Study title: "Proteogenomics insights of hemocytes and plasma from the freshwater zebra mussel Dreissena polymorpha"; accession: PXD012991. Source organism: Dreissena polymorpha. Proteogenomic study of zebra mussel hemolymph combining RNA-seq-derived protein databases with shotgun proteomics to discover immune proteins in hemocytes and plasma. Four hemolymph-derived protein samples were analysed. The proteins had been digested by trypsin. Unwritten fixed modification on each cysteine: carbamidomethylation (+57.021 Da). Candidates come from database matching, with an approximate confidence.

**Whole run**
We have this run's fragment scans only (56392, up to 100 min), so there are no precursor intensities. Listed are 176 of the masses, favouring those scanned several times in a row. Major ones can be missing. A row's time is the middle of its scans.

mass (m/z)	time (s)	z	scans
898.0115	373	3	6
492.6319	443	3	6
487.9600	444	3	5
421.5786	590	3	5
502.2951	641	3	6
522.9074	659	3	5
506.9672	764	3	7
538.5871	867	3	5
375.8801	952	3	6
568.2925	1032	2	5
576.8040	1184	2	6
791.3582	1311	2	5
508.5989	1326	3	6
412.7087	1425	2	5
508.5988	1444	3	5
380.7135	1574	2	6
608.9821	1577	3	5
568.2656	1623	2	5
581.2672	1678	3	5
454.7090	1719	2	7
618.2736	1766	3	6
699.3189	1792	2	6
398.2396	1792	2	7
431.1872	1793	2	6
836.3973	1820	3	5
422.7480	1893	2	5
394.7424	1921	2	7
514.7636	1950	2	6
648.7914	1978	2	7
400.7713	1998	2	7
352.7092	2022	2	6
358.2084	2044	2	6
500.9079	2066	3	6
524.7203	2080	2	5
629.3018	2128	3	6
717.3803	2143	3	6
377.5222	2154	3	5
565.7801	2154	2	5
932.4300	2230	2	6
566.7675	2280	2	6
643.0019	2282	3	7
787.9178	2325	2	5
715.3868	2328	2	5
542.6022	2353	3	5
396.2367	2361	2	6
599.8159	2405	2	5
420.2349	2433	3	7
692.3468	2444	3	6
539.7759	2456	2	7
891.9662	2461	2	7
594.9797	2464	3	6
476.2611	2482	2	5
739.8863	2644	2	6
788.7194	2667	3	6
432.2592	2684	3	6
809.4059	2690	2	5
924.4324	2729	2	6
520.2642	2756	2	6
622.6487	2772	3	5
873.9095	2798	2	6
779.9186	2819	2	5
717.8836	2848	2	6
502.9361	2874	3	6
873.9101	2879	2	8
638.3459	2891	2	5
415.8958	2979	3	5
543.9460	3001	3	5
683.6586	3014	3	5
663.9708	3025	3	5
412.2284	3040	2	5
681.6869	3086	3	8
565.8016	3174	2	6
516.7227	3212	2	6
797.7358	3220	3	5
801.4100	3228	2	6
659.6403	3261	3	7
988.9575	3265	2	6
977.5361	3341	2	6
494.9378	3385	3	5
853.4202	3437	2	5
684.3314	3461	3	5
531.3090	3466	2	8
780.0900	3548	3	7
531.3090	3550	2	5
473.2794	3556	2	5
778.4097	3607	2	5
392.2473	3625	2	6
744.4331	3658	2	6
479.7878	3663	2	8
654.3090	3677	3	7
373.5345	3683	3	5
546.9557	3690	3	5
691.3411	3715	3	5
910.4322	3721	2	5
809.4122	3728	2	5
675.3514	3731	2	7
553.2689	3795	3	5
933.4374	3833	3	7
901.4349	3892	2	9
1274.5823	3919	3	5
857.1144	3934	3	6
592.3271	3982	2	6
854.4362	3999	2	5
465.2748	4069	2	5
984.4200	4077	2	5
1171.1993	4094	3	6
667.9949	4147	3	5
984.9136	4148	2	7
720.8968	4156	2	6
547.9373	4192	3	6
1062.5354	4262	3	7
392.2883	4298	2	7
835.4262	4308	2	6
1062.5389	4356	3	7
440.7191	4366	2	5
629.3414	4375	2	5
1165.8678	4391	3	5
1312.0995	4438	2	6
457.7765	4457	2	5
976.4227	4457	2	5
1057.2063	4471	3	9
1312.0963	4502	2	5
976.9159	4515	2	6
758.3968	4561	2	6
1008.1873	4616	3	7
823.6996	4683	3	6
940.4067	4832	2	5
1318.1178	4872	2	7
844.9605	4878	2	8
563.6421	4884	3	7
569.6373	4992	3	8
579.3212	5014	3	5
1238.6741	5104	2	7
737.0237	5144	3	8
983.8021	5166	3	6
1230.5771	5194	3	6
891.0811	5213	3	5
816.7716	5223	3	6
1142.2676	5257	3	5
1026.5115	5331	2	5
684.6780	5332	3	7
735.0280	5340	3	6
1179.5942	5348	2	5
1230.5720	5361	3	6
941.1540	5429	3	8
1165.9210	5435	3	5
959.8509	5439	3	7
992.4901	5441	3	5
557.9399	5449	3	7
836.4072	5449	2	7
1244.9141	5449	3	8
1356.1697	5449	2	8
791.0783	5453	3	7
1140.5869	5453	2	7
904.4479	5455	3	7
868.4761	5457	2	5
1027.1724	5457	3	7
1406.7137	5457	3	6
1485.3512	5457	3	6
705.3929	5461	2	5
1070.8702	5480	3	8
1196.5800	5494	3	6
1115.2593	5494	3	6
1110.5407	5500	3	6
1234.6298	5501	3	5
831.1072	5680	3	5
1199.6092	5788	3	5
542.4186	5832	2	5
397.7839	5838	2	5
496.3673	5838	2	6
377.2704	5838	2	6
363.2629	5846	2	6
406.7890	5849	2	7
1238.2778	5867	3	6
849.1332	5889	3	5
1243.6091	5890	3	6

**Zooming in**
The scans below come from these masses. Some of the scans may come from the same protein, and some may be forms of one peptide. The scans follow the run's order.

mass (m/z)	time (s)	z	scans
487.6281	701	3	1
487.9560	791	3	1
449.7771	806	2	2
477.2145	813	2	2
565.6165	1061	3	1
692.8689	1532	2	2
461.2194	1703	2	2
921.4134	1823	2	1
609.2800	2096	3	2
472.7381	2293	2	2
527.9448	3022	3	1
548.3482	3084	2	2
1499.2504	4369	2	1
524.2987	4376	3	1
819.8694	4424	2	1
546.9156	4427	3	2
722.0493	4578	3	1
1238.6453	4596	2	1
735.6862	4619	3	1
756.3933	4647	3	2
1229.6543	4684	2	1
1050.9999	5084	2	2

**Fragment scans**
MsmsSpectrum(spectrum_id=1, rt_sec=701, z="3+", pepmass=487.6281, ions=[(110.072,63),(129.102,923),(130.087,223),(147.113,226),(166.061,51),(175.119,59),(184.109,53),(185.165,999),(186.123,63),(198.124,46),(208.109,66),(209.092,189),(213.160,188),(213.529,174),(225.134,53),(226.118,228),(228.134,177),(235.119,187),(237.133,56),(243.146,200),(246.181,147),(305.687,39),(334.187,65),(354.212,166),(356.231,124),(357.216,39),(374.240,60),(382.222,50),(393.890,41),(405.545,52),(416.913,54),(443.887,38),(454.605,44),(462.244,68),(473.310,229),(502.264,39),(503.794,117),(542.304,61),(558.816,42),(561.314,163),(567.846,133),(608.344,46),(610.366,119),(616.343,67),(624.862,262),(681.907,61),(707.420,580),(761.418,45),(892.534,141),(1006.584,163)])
Fragment annotation:
m/z 147.113: y1 +K
m/z 246.181: y2 +V
m/z 374.240: y3 +Q
m/z 473.310: y4 +V
m/z 610.366: y5 +H
m/z 305.687: y5²⁺
m/z 707.420: y6 +P
m/z 354.212: y6²⁺
m/z 892.534: y8 +GK
m/z 1006.584: y9 +N
m/z 503.794: y9²⁺
m/z 567.846: y10²⁺ +K
m/z 624.862: y11²⁺ +N
m/z 416.913: y11³⁺
m/z 454.605: y12³⁺ +I
m/z 213.160: b2 +VI
m/z 608.344: b11²⁺
m/z 129.102: y1-H2O
m/z 130.087: y1-NH3
m/z 356.231: y3-H2O
m/z 357.216: y3-NH3
m/z 616.343: y11-NH3²⁺
m/z 185.165: a2
m/z 186.123: GK internal
m/z 228.134: IN internal
m/z 235.119: PH internal
m/z 237.133: HV internal
m/z 243.146: NK internal
m/z 334.187: PHV internal
m/z 462.244: PHVQ internal
m/z 561.314: PHVQV internal
m/z 110.072: immonium H
Peptide: VINKNGKPHVQVK
Conf.: near certain

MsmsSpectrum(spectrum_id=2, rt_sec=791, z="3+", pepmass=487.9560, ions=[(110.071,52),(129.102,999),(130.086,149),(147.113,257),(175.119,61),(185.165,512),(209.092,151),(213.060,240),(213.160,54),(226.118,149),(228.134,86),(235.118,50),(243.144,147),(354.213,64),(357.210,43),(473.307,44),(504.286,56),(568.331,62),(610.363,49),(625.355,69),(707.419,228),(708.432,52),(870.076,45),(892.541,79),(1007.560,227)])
Against scan 1, this peptide measures about 0.98 Da heavier. The peaks in common include that scan's b2, y1, y4, y5, y6, y6²⁺ and y8. Shifted by that mass, divided by the ion's charge: that scan's y9 to 1007.560, y9²⁺ to 504.286, y10²⁺ to 568.331, y11²⁺ to 625.355.
Fragment annotation:
m/z 147.113: y1 +K
m/z 473.307: y4 +VQV
m/z 610.363: y5 +H
m/z 707.419: y6 +P
m/z 354.213: y6²⁺
m/z 892.541: y8 +GK
m/z 1007.560: y9 +N[+0.9840]
m/z 504.286: y9²⁺
m/z 568.331: y10²⁺ +K
m/z 625.355: y11²⁺ +N
m/z 213.160: b2 +VI
m/z 129.102: y1-H2O
m/z 130.086: y1-NH3
m/z 357.210: y3-NH3
m/z 185.165: a2
m/z 228.134: IN internal
m/z 235.118: PH internal
m/z 243.144: NK internal
m/z 110.071: immonium H
Peptide: VINKN[+0.9840]GKPHVQVK
Conf.: near certain

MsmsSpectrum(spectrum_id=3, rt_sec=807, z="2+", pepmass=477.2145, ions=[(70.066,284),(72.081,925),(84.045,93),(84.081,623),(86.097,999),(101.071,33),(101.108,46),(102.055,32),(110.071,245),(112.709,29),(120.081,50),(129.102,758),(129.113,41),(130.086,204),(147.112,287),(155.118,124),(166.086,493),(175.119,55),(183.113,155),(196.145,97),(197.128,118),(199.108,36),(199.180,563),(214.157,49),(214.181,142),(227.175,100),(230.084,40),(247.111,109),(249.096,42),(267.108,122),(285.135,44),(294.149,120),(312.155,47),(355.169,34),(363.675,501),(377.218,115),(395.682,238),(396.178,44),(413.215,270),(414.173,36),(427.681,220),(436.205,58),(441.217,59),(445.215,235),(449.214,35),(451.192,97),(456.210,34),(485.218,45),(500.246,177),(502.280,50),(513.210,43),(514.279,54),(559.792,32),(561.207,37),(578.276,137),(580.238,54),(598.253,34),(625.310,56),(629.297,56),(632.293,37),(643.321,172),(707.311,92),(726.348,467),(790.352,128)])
Fragment annotation:
m/z 147.112: y1 +K
m/z 294.149: y2 +M[+15.9949]
m/z 441.217: y3 +F
m/z 578.276: y4 +H
m/z 427.681: y6²⁺ +M[+15.9949]E
m/z 247.111: b2 +VM[+15.9949]
m/z 513.210: b4 +EH
m/z 129.102: y1-H2O
m/z 130.086: y1-NH3
m/z 377.218: y3-CH4SO
m/z 514.279: y4-CH4SO
m/z 643.321: y5-CH4SO
m/z 790.352: y6-CH4SO
m/z 395.682: y6-CH4SO²⁺
m/z 183.113: b2-CH4SO
m/z 312.155: b3-CH4SO
m/z 449.214: b4-CH4SO
m/z 485.218: a4
m/z 445.215: parent-CH4SO²⁺
m/z 72.081: immonium V
m/z 84.045: immonium E-H2O
m/z 84.081: immonium K-NH3
m/z 101.108: immonium K
m/z 102.055: immonium E
m/z 110.071: immonium H
m/z 120.081: immonium F
Peptide: VM[+15.9949]EHFM[+15.9949]K
Conf.: near certain

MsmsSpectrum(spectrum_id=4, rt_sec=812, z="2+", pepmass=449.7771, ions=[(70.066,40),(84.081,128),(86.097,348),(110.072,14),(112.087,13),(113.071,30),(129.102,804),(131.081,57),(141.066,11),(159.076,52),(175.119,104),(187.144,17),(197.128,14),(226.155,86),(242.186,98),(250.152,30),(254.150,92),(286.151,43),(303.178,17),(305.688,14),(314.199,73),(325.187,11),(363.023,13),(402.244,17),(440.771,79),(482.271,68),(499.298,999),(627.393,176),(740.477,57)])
Fragment annotation:
m/z 175.119: y1 +R
m/z 303.178: y2 +Q
m/z 402.244: y3 +V
m/z 499.298: y4 +P
m/z 250.152: y4²⁺
m/z 627.393: y5 +K
m/z 314.199: y5²⁺
m/z 740.477: y6 +L
m/z 159.076: b2 +GT
m/z 286.151: y2-NH3
m/z 482.271: y4-NH3
m/z 305.688: y5-NH3²⁺
m/z 141.066: b2-H2O
m/z 254.150: b3-H2O
m/z 131.081: a2
m/z 440.771: parent-H2O²⁺
m/z 197.128: PV internal
m/z 226.155: KP internal
m/z 242.186: LK internal
m/z 325.187: PVQ internal
m/z 70.066: immonium P
m/z 84.081: immonium K-NH3
m/z 86.097: immonium L/I
m/z 112.087: immonium R-NH3
Peptide: GTLKPVQR
Conf.: near certain

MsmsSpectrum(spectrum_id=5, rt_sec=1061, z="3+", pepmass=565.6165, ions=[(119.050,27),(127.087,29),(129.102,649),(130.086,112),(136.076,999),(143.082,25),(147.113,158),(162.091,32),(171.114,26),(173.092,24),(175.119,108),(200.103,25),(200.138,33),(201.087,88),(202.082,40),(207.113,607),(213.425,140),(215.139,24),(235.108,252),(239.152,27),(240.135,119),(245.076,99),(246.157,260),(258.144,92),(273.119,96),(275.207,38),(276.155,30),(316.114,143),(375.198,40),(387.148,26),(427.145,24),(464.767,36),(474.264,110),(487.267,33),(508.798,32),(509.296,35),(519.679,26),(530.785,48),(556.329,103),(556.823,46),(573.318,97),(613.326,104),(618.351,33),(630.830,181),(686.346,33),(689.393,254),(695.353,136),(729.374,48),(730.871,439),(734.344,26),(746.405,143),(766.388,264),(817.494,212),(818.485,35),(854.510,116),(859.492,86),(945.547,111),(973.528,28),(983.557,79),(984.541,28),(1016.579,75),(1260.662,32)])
Fragment annotation:
m/z 175.119: y1 +R
m/z 246.157: y2 +A
m/z 375.198: y3 +E
m/z 474.264: y4 +V
m/z 689.393: y6 +SK
m/z 817.494: y7 +K
m/z 945.547: y8 +Q
m/z 1016.579: y9 +A
m/z 508.798: y9²⁺
m/z 573.318: y10²⁺ +E
m/z 1260.662: y11 +D
m/z 630.830: y11²⁺
m/z 695.353: y12²⁺ +E
m/z 730.871: y13²⁺ +A
m/z 766.388: y14²⁺ +A
m/z 235.108: b2 +YA
m/z 464.767: y8-NH3²⁺
m/z 686.346: y12-H2O²⁺
m/z 207.113: a2
m/z 143.082: AA internal
m/z 173.092: AE-CO internal
m/z 200.103: AQ internal
m/z 201.087: AE internal
m/z 245.076: ED internal
m/z 316.114: AED internal
m/z 387.148: AAED internal
m/z 136.076: immonium Y
m/z 509.296: y9²⁺ 13C
Peptide: YAAEDEAQKSKVEAR
Conf.: near certain

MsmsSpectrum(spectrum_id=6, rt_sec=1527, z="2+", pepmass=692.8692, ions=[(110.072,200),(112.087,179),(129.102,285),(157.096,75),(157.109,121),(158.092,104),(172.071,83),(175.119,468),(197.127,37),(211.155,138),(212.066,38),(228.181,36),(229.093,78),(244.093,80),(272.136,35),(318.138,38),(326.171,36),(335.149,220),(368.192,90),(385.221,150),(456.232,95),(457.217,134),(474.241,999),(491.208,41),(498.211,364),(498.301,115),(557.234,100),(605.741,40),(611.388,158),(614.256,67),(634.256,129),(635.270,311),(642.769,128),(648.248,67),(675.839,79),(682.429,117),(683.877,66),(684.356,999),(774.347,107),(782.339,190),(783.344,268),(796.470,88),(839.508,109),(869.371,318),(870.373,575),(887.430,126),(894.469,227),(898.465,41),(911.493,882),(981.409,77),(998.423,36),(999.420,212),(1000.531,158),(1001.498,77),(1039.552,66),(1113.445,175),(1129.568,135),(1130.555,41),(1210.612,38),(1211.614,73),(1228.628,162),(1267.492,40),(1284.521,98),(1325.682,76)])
Fragment annotation:
m/z 175.119: y1 +R
m/z 474.241: y4 +QGN
m/z 774.347: y7 +AND
m/z 887.430: y8 +I
m/z 1000.531: y9 +I
m/z 1129.568: y10 +E
m/z 1228.628: y11 +V
m/z 385.221: b3 +RVE
m/z 498.301: b4 +I
m/z 611.388: b5 +I
m/z 682.429: b6 +A
m/z 796.470: b7 +N
m/z 911.493: b8 +D
m/z 1039.552: b9 +Q
m/z 1210.612: b11 +GN
m/z 157.109: y1-H2O
m/z 158.092: y1-NH3
m/z 272.136: y2-NH3
m/z 456.232: y4-H2O
m/z 457.217: y4-NH3
m/z 1211.614: y11-NH3
m/z 368.192: b3-NH3
m/z 894.469: b8-NH3
m/z 228.181: a2
m/z 684.356: parent-NH3²⁺
m/z 172.071: GN internal
m/z 244.093: DQ internal
m/z 112.087: immonium R-NH3
Peptide: RVEIIANDQGNR
Conf.: near certain
Likely interfering peptide: VGNNESFHYCR/2 at m/z 691.80, with b2 157.096, y2 335.149, y3 498.211, y4 635.270, y5 782.339, y6 869.371

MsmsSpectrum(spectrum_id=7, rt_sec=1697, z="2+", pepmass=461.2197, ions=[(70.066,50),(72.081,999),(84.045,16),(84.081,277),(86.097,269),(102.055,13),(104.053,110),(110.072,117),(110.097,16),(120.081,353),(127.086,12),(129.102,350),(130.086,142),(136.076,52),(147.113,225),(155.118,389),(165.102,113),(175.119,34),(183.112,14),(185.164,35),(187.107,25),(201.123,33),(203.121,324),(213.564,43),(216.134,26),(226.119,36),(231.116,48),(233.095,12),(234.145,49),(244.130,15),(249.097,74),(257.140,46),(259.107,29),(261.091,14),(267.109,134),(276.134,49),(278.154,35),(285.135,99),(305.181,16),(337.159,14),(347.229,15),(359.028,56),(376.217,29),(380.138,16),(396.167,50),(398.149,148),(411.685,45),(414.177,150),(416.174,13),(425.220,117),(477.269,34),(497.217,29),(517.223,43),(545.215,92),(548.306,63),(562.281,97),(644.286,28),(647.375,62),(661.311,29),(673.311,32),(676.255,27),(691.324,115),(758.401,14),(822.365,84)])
Fragment annotation:
m/z 147.113: y1 +K
m/z 278.154: y2 +M
m/z 425.220: y3 +F
m/z 562.281: y4 +H
m/z 691.324: y5 +E
m/z 822.365: y6 +M
m/z 411.685: y6²⁺
m/z 231.116: b2 +VM
m/z 497.217: b4 +EH
m/z 644.286: b5 +F
m/z 129.102: y1-H2O
m/z 130.086: y1-NH3
m/z 673.311: y5-H2O
m/z 337.159: y5-H2O²⁺
m/z 203.121: a2
m/z 233.095: ME-CO internal
m/z 249.097: EH-H2O internal
m/z 257.140: HF-CO internal
m/z 261.091: ME internal
m/z 267.109: EH internal
m/z 285.135: HF internal
m/z 380.138: MEH-H2O internal
m/z 396.167: EHF-H2O internal
m/z 398.149: MEH internal
m/z 414.177: EHF internal
m/z 416.174: HFM internal
m/z 545.215: MEHF internal
m/z 72.081: immonium V
m/z 84.045: immonium E-H2O
m/z 84.081: immonium K-NH3
m/z 102.055: immonium E
m/z 104.053: immonium M
m/z 110.072: immonium H
m/z 120.081: immonium F
Peptide: VMEHFMK
Conf.: near certain

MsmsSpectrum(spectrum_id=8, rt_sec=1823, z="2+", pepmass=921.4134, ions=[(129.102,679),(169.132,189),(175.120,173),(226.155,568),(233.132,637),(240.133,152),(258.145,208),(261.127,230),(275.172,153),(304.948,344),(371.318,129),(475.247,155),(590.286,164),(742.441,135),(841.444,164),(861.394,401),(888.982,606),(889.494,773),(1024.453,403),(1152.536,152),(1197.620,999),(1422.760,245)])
Fragment annotation:
m/z 275.172: y2 +QK
m/z 475.247: y4 +EA
m/z 590.286: y5 +D
m/z 861.394: y8 +AAE
m/z 1024.453: y9 +Y
m/z 1152.536: y10 +K
m/z 261.127: b2 +M[+15.9949]I
m/z 129.102: y1-H2O
m/z 258.145: y2-NH3
m/z 233.132: a2
Peptide: M[+15.9949]INDAEKYAAEDEAQK
Conf.: very likely

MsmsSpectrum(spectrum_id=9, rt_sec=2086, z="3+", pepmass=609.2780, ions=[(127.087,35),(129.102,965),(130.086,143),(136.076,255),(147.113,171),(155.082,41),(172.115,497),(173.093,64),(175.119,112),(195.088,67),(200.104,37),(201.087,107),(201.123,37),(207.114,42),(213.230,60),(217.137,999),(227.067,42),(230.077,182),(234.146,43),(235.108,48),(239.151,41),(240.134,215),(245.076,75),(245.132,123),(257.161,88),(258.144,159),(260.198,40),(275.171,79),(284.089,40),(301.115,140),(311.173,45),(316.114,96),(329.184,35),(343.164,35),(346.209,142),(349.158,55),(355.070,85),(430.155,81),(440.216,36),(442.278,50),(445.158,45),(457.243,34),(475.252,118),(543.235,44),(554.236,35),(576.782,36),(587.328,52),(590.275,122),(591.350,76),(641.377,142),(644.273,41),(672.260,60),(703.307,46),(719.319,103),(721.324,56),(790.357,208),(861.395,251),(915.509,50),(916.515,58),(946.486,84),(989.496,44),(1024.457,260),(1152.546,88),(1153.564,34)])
Compared with scan 8, this peptide measures about 16.00 Da lighter. The peaks in common include scan 8's y2, y4, y5, y8, y9 and y10. Moved by the same mass: that scan's b2 to 245.132.
Fragment annotation:
m/z 147.113: y1 +K
m/z 275.171: y2 +Q
m/z 346.209: y3 +A
m/z 475.252: y4 +E
m/z 590.275: y5 +D
m/z 719.319: y6 +E
m/z 790.357: y7 +A
m/z 861.395: y8 +A
m/z 1024.457: y9 +Y
m/z 1152.546: y10 +K
m/z 576.782: y10²⁺
m/z 245.132: b2 +MI
m/z 129.102: y1-H2O
m/z 130.086: y1-NH3
m/z 257.161: y2-H2O
m/z 258.144: y2-NH3
m/z 329.184: y3-NH3
m/z 457.243: y4-H2O
m/z 217.137: a2
m/z 173.093: AE-CO internal
m/z 200.104: AQ internal
m/z 201.087: AE internal
m/z 207.114: YA-CO internal
m/z 227.067: ED-H2O internal
m/z 230.077: ND internal
m/z 235.108: YA internal
m/z 245.076: ED internal
m/z 301.115: NDA internal
m/z 316.114: DAE internal
m/z 343.164: IND internal
m/z 430.155: NDAE internal
m/z 445.158: AEDE internal
m/z 136.076: immonium Y
Peptide: MINDAEKYAAEDEAQK
Conf.: near certain

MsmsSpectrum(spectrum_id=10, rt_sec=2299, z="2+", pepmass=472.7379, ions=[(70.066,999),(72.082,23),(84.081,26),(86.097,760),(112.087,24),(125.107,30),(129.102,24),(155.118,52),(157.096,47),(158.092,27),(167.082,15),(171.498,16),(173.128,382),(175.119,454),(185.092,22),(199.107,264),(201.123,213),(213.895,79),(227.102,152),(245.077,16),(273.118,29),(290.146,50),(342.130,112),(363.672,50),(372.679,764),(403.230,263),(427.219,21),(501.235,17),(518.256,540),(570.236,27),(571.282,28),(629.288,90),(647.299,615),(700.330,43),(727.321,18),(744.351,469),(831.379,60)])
Fragment annotation:
m/z 175.119: y1 +R
m/z 290.146: y2 +D
m/z 403.230: y3 +I
m/z 518.256: y4 +D
m/z 647.299: y5 +E
m/z 744.351: y6 +P
m/z 372.679: y6²⁺
m/z 831.379: y7 +S
m/z 201.123: b2 +LS
m/z 427.219: b4 +PE
m/z 158.092: y1-NH3
m/z 273.118: y2-NH3
m/z 501.235: y4-NH3
m/z 629.288: y5-H2O
m/z 727.321: y6-NH3
m/z 363.672: y6-H2O²⁺
m/z 173.128: a2
m/z 157.096: SP-CO internal
m/z 167.082: SP-H2O internal
m/z 185.092: SP internal
m/z 199.107: PE-CO internal
m/z 227.102: PE internal
m/z 245.077: ED internal
m/z 342.130: PED internal
m/z 70.066: immonium P
m/z 86.097: immonium L/I
m/z 112.087: immonium R-NH3
Peptide: LSPEDIDR
Conf.: near certain

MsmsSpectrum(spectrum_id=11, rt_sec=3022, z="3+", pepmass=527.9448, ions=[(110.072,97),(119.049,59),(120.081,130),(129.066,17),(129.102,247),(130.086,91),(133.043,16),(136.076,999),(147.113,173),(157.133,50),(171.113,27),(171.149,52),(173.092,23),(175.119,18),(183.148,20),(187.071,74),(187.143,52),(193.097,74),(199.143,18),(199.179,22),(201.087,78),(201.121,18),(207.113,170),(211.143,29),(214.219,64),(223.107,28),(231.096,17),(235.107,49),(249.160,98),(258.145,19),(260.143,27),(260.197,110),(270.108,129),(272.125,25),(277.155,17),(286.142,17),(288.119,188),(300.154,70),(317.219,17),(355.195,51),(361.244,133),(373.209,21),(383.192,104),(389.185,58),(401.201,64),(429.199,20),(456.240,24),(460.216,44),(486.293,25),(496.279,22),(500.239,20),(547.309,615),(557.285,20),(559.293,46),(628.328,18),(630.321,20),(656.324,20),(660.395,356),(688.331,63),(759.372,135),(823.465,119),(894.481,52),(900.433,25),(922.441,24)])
Fragment annotation:
m/z 147.113: y1 +K
m/z 260.197: y2 +I
m/z 361.244: y3 +T
m/z 547.309: y5 +GE
m/z 660.395: y6 +L
m/z 823.465: y7 +Y
m/z 894.481: y8 +A
m/z 260.143: b2 +MK
m/z 389.185: b3 +E
m/z 559.293: b5 +VA
m/z 688.331: b6 +E
m/z 759.372: b7 +A
m/z 922.441: b8 +Y
m/z 129.102: y1-H2O
m/z 130.086: y1-NH3
m/z 171.113: VA internal
m/z 173.092: AE-CO internal
m/z 187.071: GE internal
m/z 201.087: AE internal
m/z 207.113: AY-CO internal
m/z 231.096: ET internal
m/z 235.107: AY internal
m/z 249.160: YL-CO internal
m/z 258.145: KE internal
m/z 270.108: GET-H2O internal
m/z 272.125: AEA internal
m/z 277.155: YL internal
m/z 288.119: GET internal
m/z 300.154: EVA internal
m/z 401.201: LGET internal
m/z 429.199: EVAE internal
m/z 136.076: immonium Y
Peptide: MKEVAEAYLGETIK
Conf.: near certain

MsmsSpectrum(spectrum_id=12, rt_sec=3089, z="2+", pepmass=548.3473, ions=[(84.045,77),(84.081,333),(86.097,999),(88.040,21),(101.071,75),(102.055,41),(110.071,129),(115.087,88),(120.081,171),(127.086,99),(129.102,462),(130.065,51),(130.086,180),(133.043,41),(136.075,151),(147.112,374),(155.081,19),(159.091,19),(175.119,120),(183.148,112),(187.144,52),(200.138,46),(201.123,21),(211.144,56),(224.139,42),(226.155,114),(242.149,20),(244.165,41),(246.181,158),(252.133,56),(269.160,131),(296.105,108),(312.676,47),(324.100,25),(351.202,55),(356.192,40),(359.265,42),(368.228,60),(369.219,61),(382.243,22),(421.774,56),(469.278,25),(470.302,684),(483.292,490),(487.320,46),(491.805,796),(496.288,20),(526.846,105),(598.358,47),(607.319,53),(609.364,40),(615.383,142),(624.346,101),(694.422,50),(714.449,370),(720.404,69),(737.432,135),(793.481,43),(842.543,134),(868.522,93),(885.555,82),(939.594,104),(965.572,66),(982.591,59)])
Fragment annotation:
m/z 147.112: y1 +K
m/z 246.181: y2 +V
m/z 359.265: y3 +L
m/z 487.320: y4 +Q
m/z 244.165: y4²⁺
m/z 615.383: y5 +Q
m/z 714.449: y6 +V
m/z 885.555: y7 +K[+43.0058]
m/z 982.591: y8 +P
m/z 491.805: y8²⁺
m/z 211.144: b2 +IP
m/z 382.243: b3 +K[+43.0058]
m/z 609.364: b5 +VQ
m/z 737.432: b6 +Q
m/z 369.219: b6²⁺
m/z 129.102: y1-H2O
m/z 130.086: y1-NH3
m/z 470.302: y4-NH3
m/z 598.358: y5-NH3
m/z 868.522: y7-NH3
m/z 965.572: y8-NH3
m/z 483.292: y8-NH3²⁺
m/z 720.404: b6-NH3
m/z 183.148: a2
m/z 242.149: QL internal
m/z 269.160: PK[+43.0058] internal
m/z 356.192: VQQ internal
m/z 368.228: PK[+43.0058]V internal
m/z 469.278: VQQL internal
m/z 496.288: PK[+43.0058]VQ internal
m/z 624.346: PK[+43.0058]VQQ internal
m/z 84.045: immonium Q-NH3
m/z 84.081: immonium K-NH3
m/z 86.097: immonium L/I
m/z 101.071: immonium Q
Peptide: IPK[+43.0058]VQQLVK
Conf.: likely
Also possible: [+43.0058]-IPKVQQLVK (long shot)
Same sequence; the site is what is uncertain.

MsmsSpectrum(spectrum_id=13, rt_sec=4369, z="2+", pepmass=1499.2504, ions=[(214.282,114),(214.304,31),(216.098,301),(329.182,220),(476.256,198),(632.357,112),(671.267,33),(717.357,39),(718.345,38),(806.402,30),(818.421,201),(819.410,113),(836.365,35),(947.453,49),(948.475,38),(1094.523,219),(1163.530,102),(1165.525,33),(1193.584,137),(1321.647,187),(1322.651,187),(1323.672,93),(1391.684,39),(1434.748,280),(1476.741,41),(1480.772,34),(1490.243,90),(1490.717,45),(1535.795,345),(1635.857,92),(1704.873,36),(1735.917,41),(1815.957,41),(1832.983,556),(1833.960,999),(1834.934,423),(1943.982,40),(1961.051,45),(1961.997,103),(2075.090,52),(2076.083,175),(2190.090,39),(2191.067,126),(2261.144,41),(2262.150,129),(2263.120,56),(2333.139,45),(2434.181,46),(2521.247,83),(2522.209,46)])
Fragment annotation:
m/z 632.357: y5
m/z 818.421: y7 +GE
m/z 947.453: y8 +E
m/z 1094.523: y9 +F
m/z 1193.584: y10 +V
m/z 1321.647: y11 +Q
m/z 1434.748: y12 +I
m/z 1535.795: y13 +T
m/z 1735.917: y15 +TV
m/z 1832.983: y16 +P
m/z 1961.051: y17 +Q
m/z 2075.090: y18 +N
m/z 2190.090: y19 +D
m/z 2261.144: y20 +A
m/z 216.098: b2 +SQ
m/z 329.182: b3 +I
m/z 476.256: b4 +F
m/z 806.402: b8
m/z 1163.530: b11 +DNQ
m/z 1815.957: y16-NH3
m/z 1943.982: y17-NH3
m/z 717.357: b7-H2O
m/z 718.345: b7-NH3
m/z 1322.651: y11 13C
m/z 2076.083: y18 13C
m/z 2262.150: y20 13C
Peptide: SQIFSTAADNQPTVTIQVFEGERPMTK as its M+2 isotope
Conf.: near certain

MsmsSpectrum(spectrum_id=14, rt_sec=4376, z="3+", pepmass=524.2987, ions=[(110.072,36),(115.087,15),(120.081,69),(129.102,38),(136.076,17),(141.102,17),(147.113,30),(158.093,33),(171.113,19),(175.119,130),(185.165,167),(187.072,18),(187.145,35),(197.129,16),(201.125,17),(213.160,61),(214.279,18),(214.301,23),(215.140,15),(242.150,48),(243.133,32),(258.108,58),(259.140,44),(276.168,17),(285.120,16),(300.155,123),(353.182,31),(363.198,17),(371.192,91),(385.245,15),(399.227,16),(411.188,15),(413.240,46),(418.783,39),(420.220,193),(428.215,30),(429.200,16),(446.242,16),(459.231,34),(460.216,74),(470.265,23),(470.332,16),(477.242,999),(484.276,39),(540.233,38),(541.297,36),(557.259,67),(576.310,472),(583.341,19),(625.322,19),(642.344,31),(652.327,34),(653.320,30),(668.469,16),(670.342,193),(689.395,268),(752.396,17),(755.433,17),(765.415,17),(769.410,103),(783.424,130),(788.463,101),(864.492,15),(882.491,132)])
Fragment annotation:
m/z 175.119: y1 +R
m/z 276.168: y2 +T
m/z 363.198: y3 +S
m/z 420.220: y4 +G
m/z 477.242: y5 +G
m/z 576.310: y6 +V
m/z 689.395: y7 +L
m/z 788.463: y8 +V
m/z 171.113: b2 +IG
m/z 300.155: b3 +E
m/z 413.240: b4 +I
m/z 541.297: b5 +Q
m/z 670.342: b6 +E
m/z 783.424: b7 +I
m/z 882.491: b8 +V
m/z 158.093: y1-NH3
m/z 259.140: y2-NH3
m/z 459.231: y5-H2O
m/z 460.216: y5-NH3
m/z 652.327: b6-H2O
m/z 653.320: b6-NH3
m/z 765.415: b7-H2O
m/z 385.245: a4
m/z 642.344: a6
m/z 755.433: a7
m/z 185.165: IV-CO internal
m/z 187.072: GE internal
m/z 213.160: IV internal
m/z 215.140: EI-CO internal
m/z 242.150: IQ internal
m/z 243.133: EI internal
m/z 258.108: QE internal
m/z 353.182: EIQ-H2O internal
m/z 371.192: EIQ internal
m/z 428.215: GEIQ internal
m/z 484.276: IQEI internal
Peptide: IGEIQEIVLVGGSTR
Conf.: near certain

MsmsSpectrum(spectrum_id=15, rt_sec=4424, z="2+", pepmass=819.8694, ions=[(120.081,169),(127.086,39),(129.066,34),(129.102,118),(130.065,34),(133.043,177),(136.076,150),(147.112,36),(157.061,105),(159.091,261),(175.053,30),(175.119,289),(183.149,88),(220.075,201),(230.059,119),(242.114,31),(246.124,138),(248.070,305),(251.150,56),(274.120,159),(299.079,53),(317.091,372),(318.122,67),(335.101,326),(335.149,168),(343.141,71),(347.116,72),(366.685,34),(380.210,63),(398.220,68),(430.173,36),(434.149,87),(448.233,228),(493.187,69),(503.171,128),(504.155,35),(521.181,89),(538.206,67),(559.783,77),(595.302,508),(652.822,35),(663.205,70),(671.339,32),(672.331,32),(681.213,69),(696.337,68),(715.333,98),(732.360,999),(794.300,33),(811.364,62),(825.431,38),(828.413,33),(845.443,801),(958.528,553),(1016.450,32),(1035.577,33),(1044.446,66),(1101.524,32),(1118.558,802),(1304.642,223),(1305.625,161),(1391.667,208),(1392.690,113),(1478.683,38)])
Fragment annotation:
m/z 175.119: y1 +R
m/z 335.149: y2 +C
m/z 448.233: y3 +L
m/z 595.302: y4 +F
m/z 732.360: y5 +H
m/z 845.443: y6 +I
m/z 958.528: y7 +I
m/z 1118.558: y8 +C
m/z 559.783: y8²⁺
m/z 1304.642: y9 +W
m/z 652.822: y9²⁺
m/z 1391.667: y10 +S
m/z 696.337: y10²⁺
m/z 248.070: b2 +CS
m/z 335.101: b3 +S
m/z 521.181: b4 +W
m/z 681.213: b5 +C
m/z 794.300: b6 +I
m/z 1044.446: b8 +IH
m/z 318.122: y2-NH3
m/z 715.333: y5-NH3
m/z 828.413: y6-NH3
m/z 1101.524: y8-NH3
m/z 230.059: b2-H2O
m/z 317.091: b3-H2O
m/z 503.171: b4-H2O
m/z 663.205: b5-H2O
m/z 133.043: a1
m/z 220.075: a2
m/z 493.187: a4
m/z 811.364: parent-NH3²⁺
m/z 246.124: SW-CO internal
m/z 251.150: IH internal
m/z 274.120: SW internal
m/z 347.116: WC internal
m/z 398.220: IHF internal
m/z 434.149: SWC internal
m/z 120.081: immonium F
m/z 159.091: immonium W
Peptide: CSSWCIIHFLCR
Conf.: near certain

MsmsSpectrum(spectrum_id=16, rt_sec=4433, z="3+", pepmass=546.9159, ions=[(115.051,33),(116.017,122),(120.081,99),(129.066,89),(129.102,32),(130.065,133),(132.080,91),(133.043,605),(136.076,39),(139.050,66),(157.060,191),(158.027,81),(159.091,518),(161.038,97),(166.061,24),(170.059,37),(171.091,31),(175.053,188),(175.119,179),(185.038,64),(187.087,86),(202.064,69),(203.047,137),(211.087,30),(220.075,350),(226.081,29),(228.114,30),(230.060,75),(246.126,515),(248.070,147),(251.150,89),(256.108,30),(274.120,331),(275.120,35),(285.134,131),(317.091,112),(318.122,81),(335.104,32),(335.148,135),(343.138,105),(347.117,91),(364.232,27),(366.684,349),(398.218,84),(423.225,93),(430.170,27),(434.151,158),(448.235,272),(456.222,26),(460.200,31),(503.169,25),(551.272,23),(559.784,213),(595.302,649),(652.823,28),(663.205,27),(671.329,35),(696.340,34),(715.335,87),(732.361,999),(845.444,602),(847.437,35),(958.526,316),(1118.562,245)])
Same neutral mass as scan 15, in a different charge state and at about the same time. Recurring here: scan 15's y4, y5, y6, y7, y8, y8²⁺, y9²⁺ and y10²⁺.
Fragment annotation:
m/z 175.119: y1 +R
m/z 335.148: y2 +C
m/z 448.235: y3 +L
m/z 595.302: y4 +F
m/z 732.361: y5 +H
m/z 366.684: y5²⁺
m/z 845.444: y6 +I
m/z 423.225: y6²⁺
m/z 958.526: y7 +I
m/z 1118.562: y8 +C
m/z 559.784: y8²⁺
m/z 652.823: y9²⁺ +W
m/z 696.340: y10²⁺ +S
m/z 248.070: b2 +CS
m/z 335.104: b3 +S
m/z 318.122: y2-NH3
m/z 715.335: y5-NH3
m/z 551.272: y8-NH3²⁺
m/z 230.060: b2-H2O
m/z 317.091: b3-H2O
m/z 503.169: b4-H2O
m/z 663.205: b5-H2O
m/z 133.043: a1
m/z 220.075: a2
m/z 246.126: SW-CO internal
m/z 251.150: IH internal
m/z 256.108: SW-H2O internal
m/z 274.120: SW internal
m/z 285.134: HF internal
m/z 347.117: WC internal
m/z 364.232: IIH internal
m/z 398.218: IHF internal
m/z 434.151: SWC internal
m/z 460.200: WCI internal
m/z 120.081: immonium F
m/z 159.091: immonium W
Peptide: CSSWCIIHFLCR
Conf.: near certain

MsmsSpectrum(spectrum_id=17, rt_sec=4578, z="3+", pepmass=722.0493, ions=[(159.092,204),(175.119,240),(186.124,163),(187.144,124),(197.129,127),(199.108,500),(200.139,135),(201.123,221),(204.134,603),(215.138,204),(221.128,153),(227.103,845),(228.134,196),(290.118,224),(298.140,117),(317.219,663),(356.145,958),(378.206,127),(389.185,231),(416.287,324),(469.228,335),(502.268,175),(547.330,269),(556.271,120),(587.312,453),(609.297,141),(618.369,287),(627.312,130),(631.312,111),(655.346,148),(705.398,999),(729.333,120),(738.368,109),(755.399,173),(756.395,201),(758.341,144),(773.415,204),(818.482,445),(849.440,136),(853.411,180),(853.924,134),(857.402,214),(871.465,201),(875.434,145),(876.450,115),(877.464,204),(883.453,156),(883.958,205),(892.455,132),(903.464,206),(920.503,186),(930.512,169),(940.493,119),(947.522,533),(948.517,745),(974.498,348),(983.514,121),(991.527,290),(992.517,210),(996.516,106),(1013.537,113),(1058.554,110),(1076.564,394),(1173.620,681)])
Fragment annotation:
m/z 204.134: y2 +GK
m/z 317.219: y3 +L
m/z 416.287: y4 +V
m/z 547.330: y5 +M
m/z 618.369: y6 +A
m/z 705.398: y7 +S
m/z 818.482: y8 +I
m/z 947.522: y9 +E
m/z 1076.564: y10 +E
m/z 1173.620: y11 +P
m/z 587.312: y11²⁺
m/z 940.493: y17²⁺
m/z 773.415: b7
m/z 991.527: b9 +FA
m/z 186.124: y2-H2O
m/z 930.512: y9-NH3
m/z 1058.554: y10-H2O
m/z 738.368: y14-NH3²⁺
m/z 655.346: b6-NH3
m/z 755.399: b7-H2O
m/z 756.395: b7-NH3
m/z 378.206: b7-H2O²⁺
m/z 903.464: b8-NH3
m/z 974.498: b9-NH3
m/z 199.108: PE-CO internal
m/z 201.123: IS internal
m/z 227.103: PE internal
m/z 290.118: SAM internal
m/z 298.140: APE internal
m/z 356.145: PEE internal
m/z 389.185: SAMV internal
m/z 469.228: PEEI internal
Peptide: VKGTDK[+43.0058]TFAPEEISAMVLGK
Conf.: likely
Also possible: VK[+43.0058]GTDKTFAPEEISAMVLGK (long shot)
Same sequence; the site is what is uncertain.

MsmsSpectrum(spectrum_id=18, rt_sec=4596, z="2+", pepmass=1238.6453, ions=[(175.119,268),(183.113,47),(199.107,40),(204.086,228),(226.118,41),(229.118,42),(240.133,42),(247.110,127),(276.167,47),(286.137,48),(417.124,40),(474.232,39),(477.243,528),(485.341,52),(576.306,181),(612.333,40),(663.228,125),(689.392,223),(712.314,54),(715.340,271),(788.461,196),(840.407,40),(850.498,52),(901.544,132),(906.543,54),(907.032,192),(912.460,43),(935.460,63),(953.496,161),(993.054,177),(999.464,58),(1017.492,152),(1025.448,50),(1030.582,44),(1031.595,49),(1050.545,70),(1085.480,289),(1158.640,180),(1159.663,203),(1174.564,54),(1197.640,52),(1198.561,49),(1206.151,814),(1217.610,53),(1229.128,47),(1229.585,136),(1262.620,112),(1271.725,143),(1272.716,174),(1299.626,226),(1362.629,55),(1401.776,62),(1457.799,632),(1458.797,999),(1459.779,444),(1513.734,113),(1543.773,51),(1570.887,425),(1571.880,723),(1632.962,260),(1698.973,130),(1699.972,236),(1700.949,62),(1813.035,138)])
Fragment annotation:
m/z 175.119: y1 +R
m/z 276.167: y2 +T
m/z 477.243: y5 +GGS
m/z 576.306: y6 +V
m/z 689.392: y7 +L
m/z 788.461: y8 +V
m/z 901.544: y9 +I
m/z 1030.582: y10 +E
m/z 1158.640: y11 +Q
m/z 1271.725: y12 +I
m/z 1457.799: y14 +GE
m/z 1570.887: y15 +I
m/z 1698.973: y16 +K
m/z 906.543: y17²⁺ +L
m/z 247.110: b2 +VM[+15.9949]
m/z 663.228: b6
m/z 1017.492: b9 +LKI
m/z 183.113: b2-CH4SO
m/z 712.314: b7-CH4SO
m/z 840.407: b8-CH4SO
m/z 953.496: b9-CH4SO
m/z 999.464: b9-H2O
m/z 1299.626: b12-NH3
m/z 1229.128: parent-NH3²⁺
m/z 286.137: GDL internal
m/z 417.124: EDGD internal
m/z 1031.595: y10 13C
m/z 1458.797: y14 13C
m/z 1571.880: y15 13C
m/z 1699.972: y16 13C
Peptide: VM[+15.9949]EDGDLKIGEIQEIVLVGGSTR as its M+2 isotope
Conf.: very likely
Also possible: VM[+15.9949]EDGDLKIGEIQ[+0.9840]EIVLVGGSTR as its M+1 isotope (long shot)
Deamidation and a 13C precursor both add about 1 Da.

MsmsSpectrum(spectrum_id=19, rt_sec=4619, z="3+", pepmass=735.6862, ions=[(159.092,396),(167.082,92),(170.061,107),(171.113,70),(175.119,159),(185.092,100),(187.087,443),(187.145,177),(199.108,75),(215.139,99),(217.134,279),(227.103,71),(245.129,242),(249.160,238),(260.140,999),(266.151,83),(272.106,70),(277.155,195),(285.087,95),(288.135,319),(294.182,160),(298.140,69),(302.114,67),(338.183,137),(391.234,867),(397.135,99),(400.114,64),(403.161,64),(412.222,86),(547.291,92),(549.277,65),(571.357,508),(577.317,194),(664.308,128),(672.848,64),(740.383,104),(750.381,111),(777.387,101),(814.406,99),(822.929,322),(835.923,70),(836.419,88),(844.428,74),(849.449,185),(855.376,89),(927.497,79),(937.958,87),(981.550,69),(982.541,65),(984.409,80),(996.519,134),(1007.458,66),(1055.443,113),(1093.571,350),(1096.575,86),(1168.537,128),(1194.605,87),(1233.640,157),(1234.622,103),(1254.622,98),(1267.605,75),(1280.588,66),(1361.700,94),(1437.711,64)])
Fragment annotation: none
Peptide: unassigned

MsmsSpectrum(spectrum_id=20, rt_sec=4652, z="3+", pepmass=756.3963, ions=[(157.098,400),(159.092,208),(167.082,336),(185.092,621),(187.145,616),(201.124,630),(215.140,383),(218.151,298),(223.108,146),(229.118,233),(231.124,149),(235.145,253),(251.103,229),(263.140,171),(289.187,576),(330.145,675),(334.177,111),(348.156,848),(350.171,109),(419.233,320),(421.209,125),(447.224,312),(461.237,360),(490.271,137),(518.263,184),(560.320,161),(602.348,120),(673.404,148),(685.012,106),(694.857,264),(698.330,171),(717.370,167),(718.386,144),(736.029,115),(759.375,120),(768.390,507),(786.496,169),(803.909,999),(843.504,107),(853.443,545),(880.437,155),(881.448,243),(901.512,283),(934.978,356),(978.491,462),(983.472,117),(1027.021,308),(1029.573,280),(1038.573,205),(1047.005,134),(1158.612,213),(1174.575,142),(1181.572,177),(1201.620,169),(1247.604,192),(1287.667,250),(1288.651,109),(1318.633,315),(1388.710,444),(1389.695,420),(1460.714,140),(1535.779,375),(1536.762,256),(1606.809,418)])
Fragment annotation:
m/z 218.151: y2 +AK
m/z 289.187: y3 +A
m/z 461.237: y5 +GD
m/z 231.124: y5²⁺
m/z 843.504: y8 +RLI
m/z 1029.573: y10 +GE
m/z 1158.612: y11 +E
m/z 1287.667: y12 +E
m/z 1388.710: y13 +T
m/z 694.857: y13²⁺
m/z 1535.779: y14 +F
m/z 768.390: y14²⁺
m/z 1606.809: y15 +A
m/z 803.909: y15²⁺
m/z 853.443: y16²⁺ +V
m/z 934.978: y17²⁺ +Y
m/z 978.491: y18²⁺ +S
m/z 1027.021: y19²⁺ +P
m/z 685.012: y19³⁺
m/z 215.140: b2 +IT
m/z 201.124: y2-NH3
m/z 187.145: a2
m/z 157.098: PS-CO internal
m/z 167.082: PS-H2O internal
m/z 185.092: PS internal
m/z 223.108: SY-CO internal
m/z 235.145: YV-CO internal
m/z 251.103: SY internal
m/z 263.140: YV internal
m/z 330.145: PSY-H2O internal
m/z 334.177: YVA internal
m/z 348.156: PSY internal
m/z 350.171: SYV internal
m/z 419.233: VAFT internal
m/z 421.209: SYVA internal
m/z 447.224: PSYV internal
m/z 518.263: PSYVA internal
Peptide: ITPSYVAFTEEGERLIGDAAK
Conf.: very likely

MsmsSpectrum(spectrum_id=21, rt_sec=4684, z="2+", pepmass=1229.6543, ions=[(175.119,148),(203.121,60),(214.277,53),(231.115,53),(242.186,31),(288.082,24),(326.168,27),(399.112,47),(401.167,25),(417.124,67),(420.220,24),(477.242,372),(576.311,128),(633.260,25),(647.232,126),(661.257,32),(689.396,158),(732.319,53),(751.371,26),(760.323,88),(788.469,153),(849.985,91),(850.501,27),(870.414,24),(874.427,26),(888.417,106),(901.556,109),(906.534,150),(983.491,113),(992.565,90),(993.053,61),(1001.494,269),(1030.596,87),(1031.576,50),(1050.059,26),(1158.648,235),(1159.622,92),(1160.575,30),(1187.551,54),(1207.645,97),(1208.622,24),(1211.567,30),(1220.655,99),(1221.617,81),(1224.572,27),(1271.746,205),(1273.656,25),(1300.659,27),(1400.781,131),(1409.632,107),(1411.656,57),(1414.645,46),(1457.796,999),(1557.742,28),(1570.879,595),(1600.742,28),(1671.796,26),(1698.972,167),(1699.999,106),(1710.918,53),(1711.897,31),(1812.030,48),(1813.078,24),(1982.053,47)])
Compared with scan 14, this peptide measures about 887.42 Da heavier. The peaks in common include that scan's y1, y4, y5, y6, y7 and y8. Moved by the same mass: scan 14's b3 to 1187.551 (b11 here), b4 to 1300.659 (b12 here), b6 to 1557.742 (b14 here).
Fragment annotation:
m/z 175.119: y1 +R
m/z 420.220: y4 +GST
m/z 477.242: y5 +G
m/z 576.311: y6 +V
m/z 689.396: y7 +L
m/z 788.469: y8 +V
m/z 901.556: y9 +I
m/z 1030.596: y10 +E
m/z 1158.648: y11 +Q
m/z 1271.746: y12 +I
m/z 1400.781: y13 +E
m/z 1457.796: y14 +G
m/z 1570.879: y15 +I
m/z 1698.972: y16 +K
m/z 849.985: y16²⁺
m/z 1812.030: y17 +L
m/z 906.534: y17²⁺
m/z 992.565: y19²⁺ +GD
m/z 1050.059: y20²⁺ +D
m/z 231.115: b2 +VM
m/z 647.232: b6
m/z 760.323: b7 +L
m/z 888.417: b8 +K
m/z 1001.494: b9 +I
m/z 1187.551: b11 +GE
m/z 1300.659: b12 +I
m/z 1557.742: b14 +QE
m/z 1982.053: b18
m/z 870.414: b8-H2O
m/z 983.491: b9-H2O
m/z 1411.656: b13-NH3
m/z 203.121: a2
m/z 732.319: a7
m/z 1220.655: parent-H2O²⁺
m/z 242.186: LK internal
m/z 288.082: DGD internal
m/z 401.167: DGDL internal
m/z 417.124: EDGD internal
Peptide: VMEDGDLKIGEIQEIVLVGGSTR
Conf.: very likely

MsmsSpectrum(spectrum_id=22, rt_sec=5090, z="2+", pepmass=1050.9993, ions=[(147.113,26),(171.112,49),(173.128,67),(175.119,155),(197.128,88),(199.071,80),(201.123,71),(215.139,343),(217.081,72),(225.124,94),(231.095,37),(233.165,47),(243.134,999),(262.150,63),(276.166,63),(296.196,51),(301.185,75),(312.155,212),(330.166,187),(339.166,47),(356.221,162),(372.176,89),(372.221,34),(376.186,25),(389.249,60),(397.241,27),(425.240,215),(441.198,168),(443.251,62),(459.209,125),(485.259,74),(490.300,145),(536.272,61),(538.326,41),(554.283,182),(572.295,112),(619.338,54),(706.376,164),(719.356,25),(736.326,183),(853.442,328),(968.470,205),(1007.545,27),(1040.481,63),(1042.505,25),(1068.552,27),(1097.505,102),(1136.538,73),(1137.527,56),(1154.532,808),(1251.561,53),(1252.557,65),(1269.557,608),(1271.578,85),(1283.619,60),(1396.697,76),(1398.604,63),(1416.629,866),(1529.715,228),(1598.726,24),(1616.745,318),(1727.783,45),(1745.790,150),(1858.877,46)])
Fragment annotation:
m/z 175.119: y1 +R
m/z 276.166: y2 +T
m/z 389.249: y3 +L
m/z 490.300: y4 +T
m/z 619.338: y5 +E
m/z 706.376: y6 +S
m/z 853.442: y7 +F
m/z 968.470: y8 +D
m/z 1097.505: y9 +E
m/z 1154.532: y10 +G
m/z 1269.557: y11 +D
m/z 1416.629: y12 +F
m/z 1529.715: y13 +L
m/z 1616.745: y14 +S
m/z 1745.790: y15 +E
m/z 1858.877: y16 +I
m/z 243.134: b2 +IE
m/z 356.221: b3 +I
m/z 485.259: b4 +E
m/z 572.295: b5 +S
m/z 372.221: y3-NH3
m/z 1136.538: y10-H2O
m/z 1251.561: y11-H2O
m/z 1398.604: y12-H2O
m/z 1598.726: y14-H2O
m/z 1727.783: y15-H2O
m/z 225.124: b2-H2O
m/z 554.283: b5-H2O
m/z 215.139: a2
m/z 173.128: SL-CO internal
m/z 199.071: ES-H2O internal
m/z 201.123: SL internal
m/z 217.081: ES internal
m/z 312.155: IES-H2O internal
m/z 330.166: IES internal
m/z 372.176: EIE internal
m/z 376.186: LFD internal
m/z 443.251: IESL internal
m/z 459.209: EIES internal
m/z 1252.557: y11-H2O 13C
Peptide: IEIESLFDGEDFSETLTR
Conf.: near certain

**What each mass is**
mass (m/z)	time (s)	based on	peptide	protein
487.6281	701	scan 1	VINKNGKPHVQVK	Uncharacterized protein (A0A9D4FP92)
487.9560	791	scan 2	VINKN[+0.9840]GKPHVQVK	Uncharacterized protein (A0A9D4FP92)
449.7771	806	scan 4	GTLKPVQR	Uncharacterized protein (A0A9D4FP92)
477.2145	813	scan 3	VM[+15.9949]EHFM[+15.9949]K	Uncharacterized protein (A0A9D4FP92)
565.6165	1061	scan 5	YAAEDEAQKSKVEAR	Uncharacterized protein (A0A9D4FP92)
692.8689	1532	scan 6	RVEIIANDQGNR	Uncharacterized protein (A0A9D4FP92)
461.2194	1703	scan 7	VMEHFMK	Uncharacterized protein (A0A9D4FP92)
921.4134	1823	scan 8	M[+15.9949]INDAEKYAAEDEAQK	Uncharacterized protein (A0A9D4FP92)
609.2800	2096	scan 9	MINDAEKYAAEDEAQK	Uncharacterized protein (A0A9D4FP92)
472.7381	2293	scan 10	LSPEDIDR	Uncharacterized protein (A0A9D4FP92)
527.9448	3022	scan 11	MKEVAEAYLGETIK	Uncharacterized protein (A0A9D4FP92)
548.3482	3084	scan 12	IPK[+43.0058]VQQLVK (site uncertain)	Uncharacterized protein (A0A9D4FP92)
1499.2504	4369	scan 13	SQIFSTAADNQPTVTIQVFEGERPMTK as its M+2 isotope	Uncharacterized protein (A0A9D4FP92)
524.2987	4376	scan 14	IGEIQEIVLVGGSTR	Uncharacterized protein (A0A9D4FP92)
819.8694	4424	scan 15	CSSWCIIHFLCR	Uncharacterized protein (A0A9D4FAZ6)
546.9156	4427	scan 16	CSSWCIIHFLCR	Uncharacterized protein (A0A9D4FAZ6)
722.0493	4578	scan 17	VKGTDK[+43.0058]TFAPEEISAMVLGK (site uncertain)	Uncharacterized protein (A0A9D4FP92)
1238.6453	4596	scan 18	VM[+15.9949]EDGDLKIGEIQEIVLVGGSTR as its M+2 isotope	Uncharacterized protein (A0A9D4FP92)
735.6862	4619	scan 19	unknown	-
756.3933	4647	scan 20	ITPSYVAFTEEGERLIGDAAK	Uncharacterized protein (A0A9D4FP92)
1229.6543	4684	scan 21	VMEDGDLKIGEIQEIVLVGGSTR	Uncharacterized protein (A0A9D4FP92)
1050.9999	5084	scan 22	IEIESLFDGEDFSETLTR	Uncharacterized protein (A0A9D4FP92)

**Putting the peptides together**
- Scans 1, 2, 3, 4, 5, 6, 7, 8, 9, 10, 11, 12, 13, 14, 17, 18, 20, 21 and 22: 15 peptides of Uncharacterized protein (DPMN_156142, A0A9D4FP92). These scans cover residues 110-142, 180-226, 322-328, 367-384, 397-436, 508-534 and 593-622 of its 716 residues.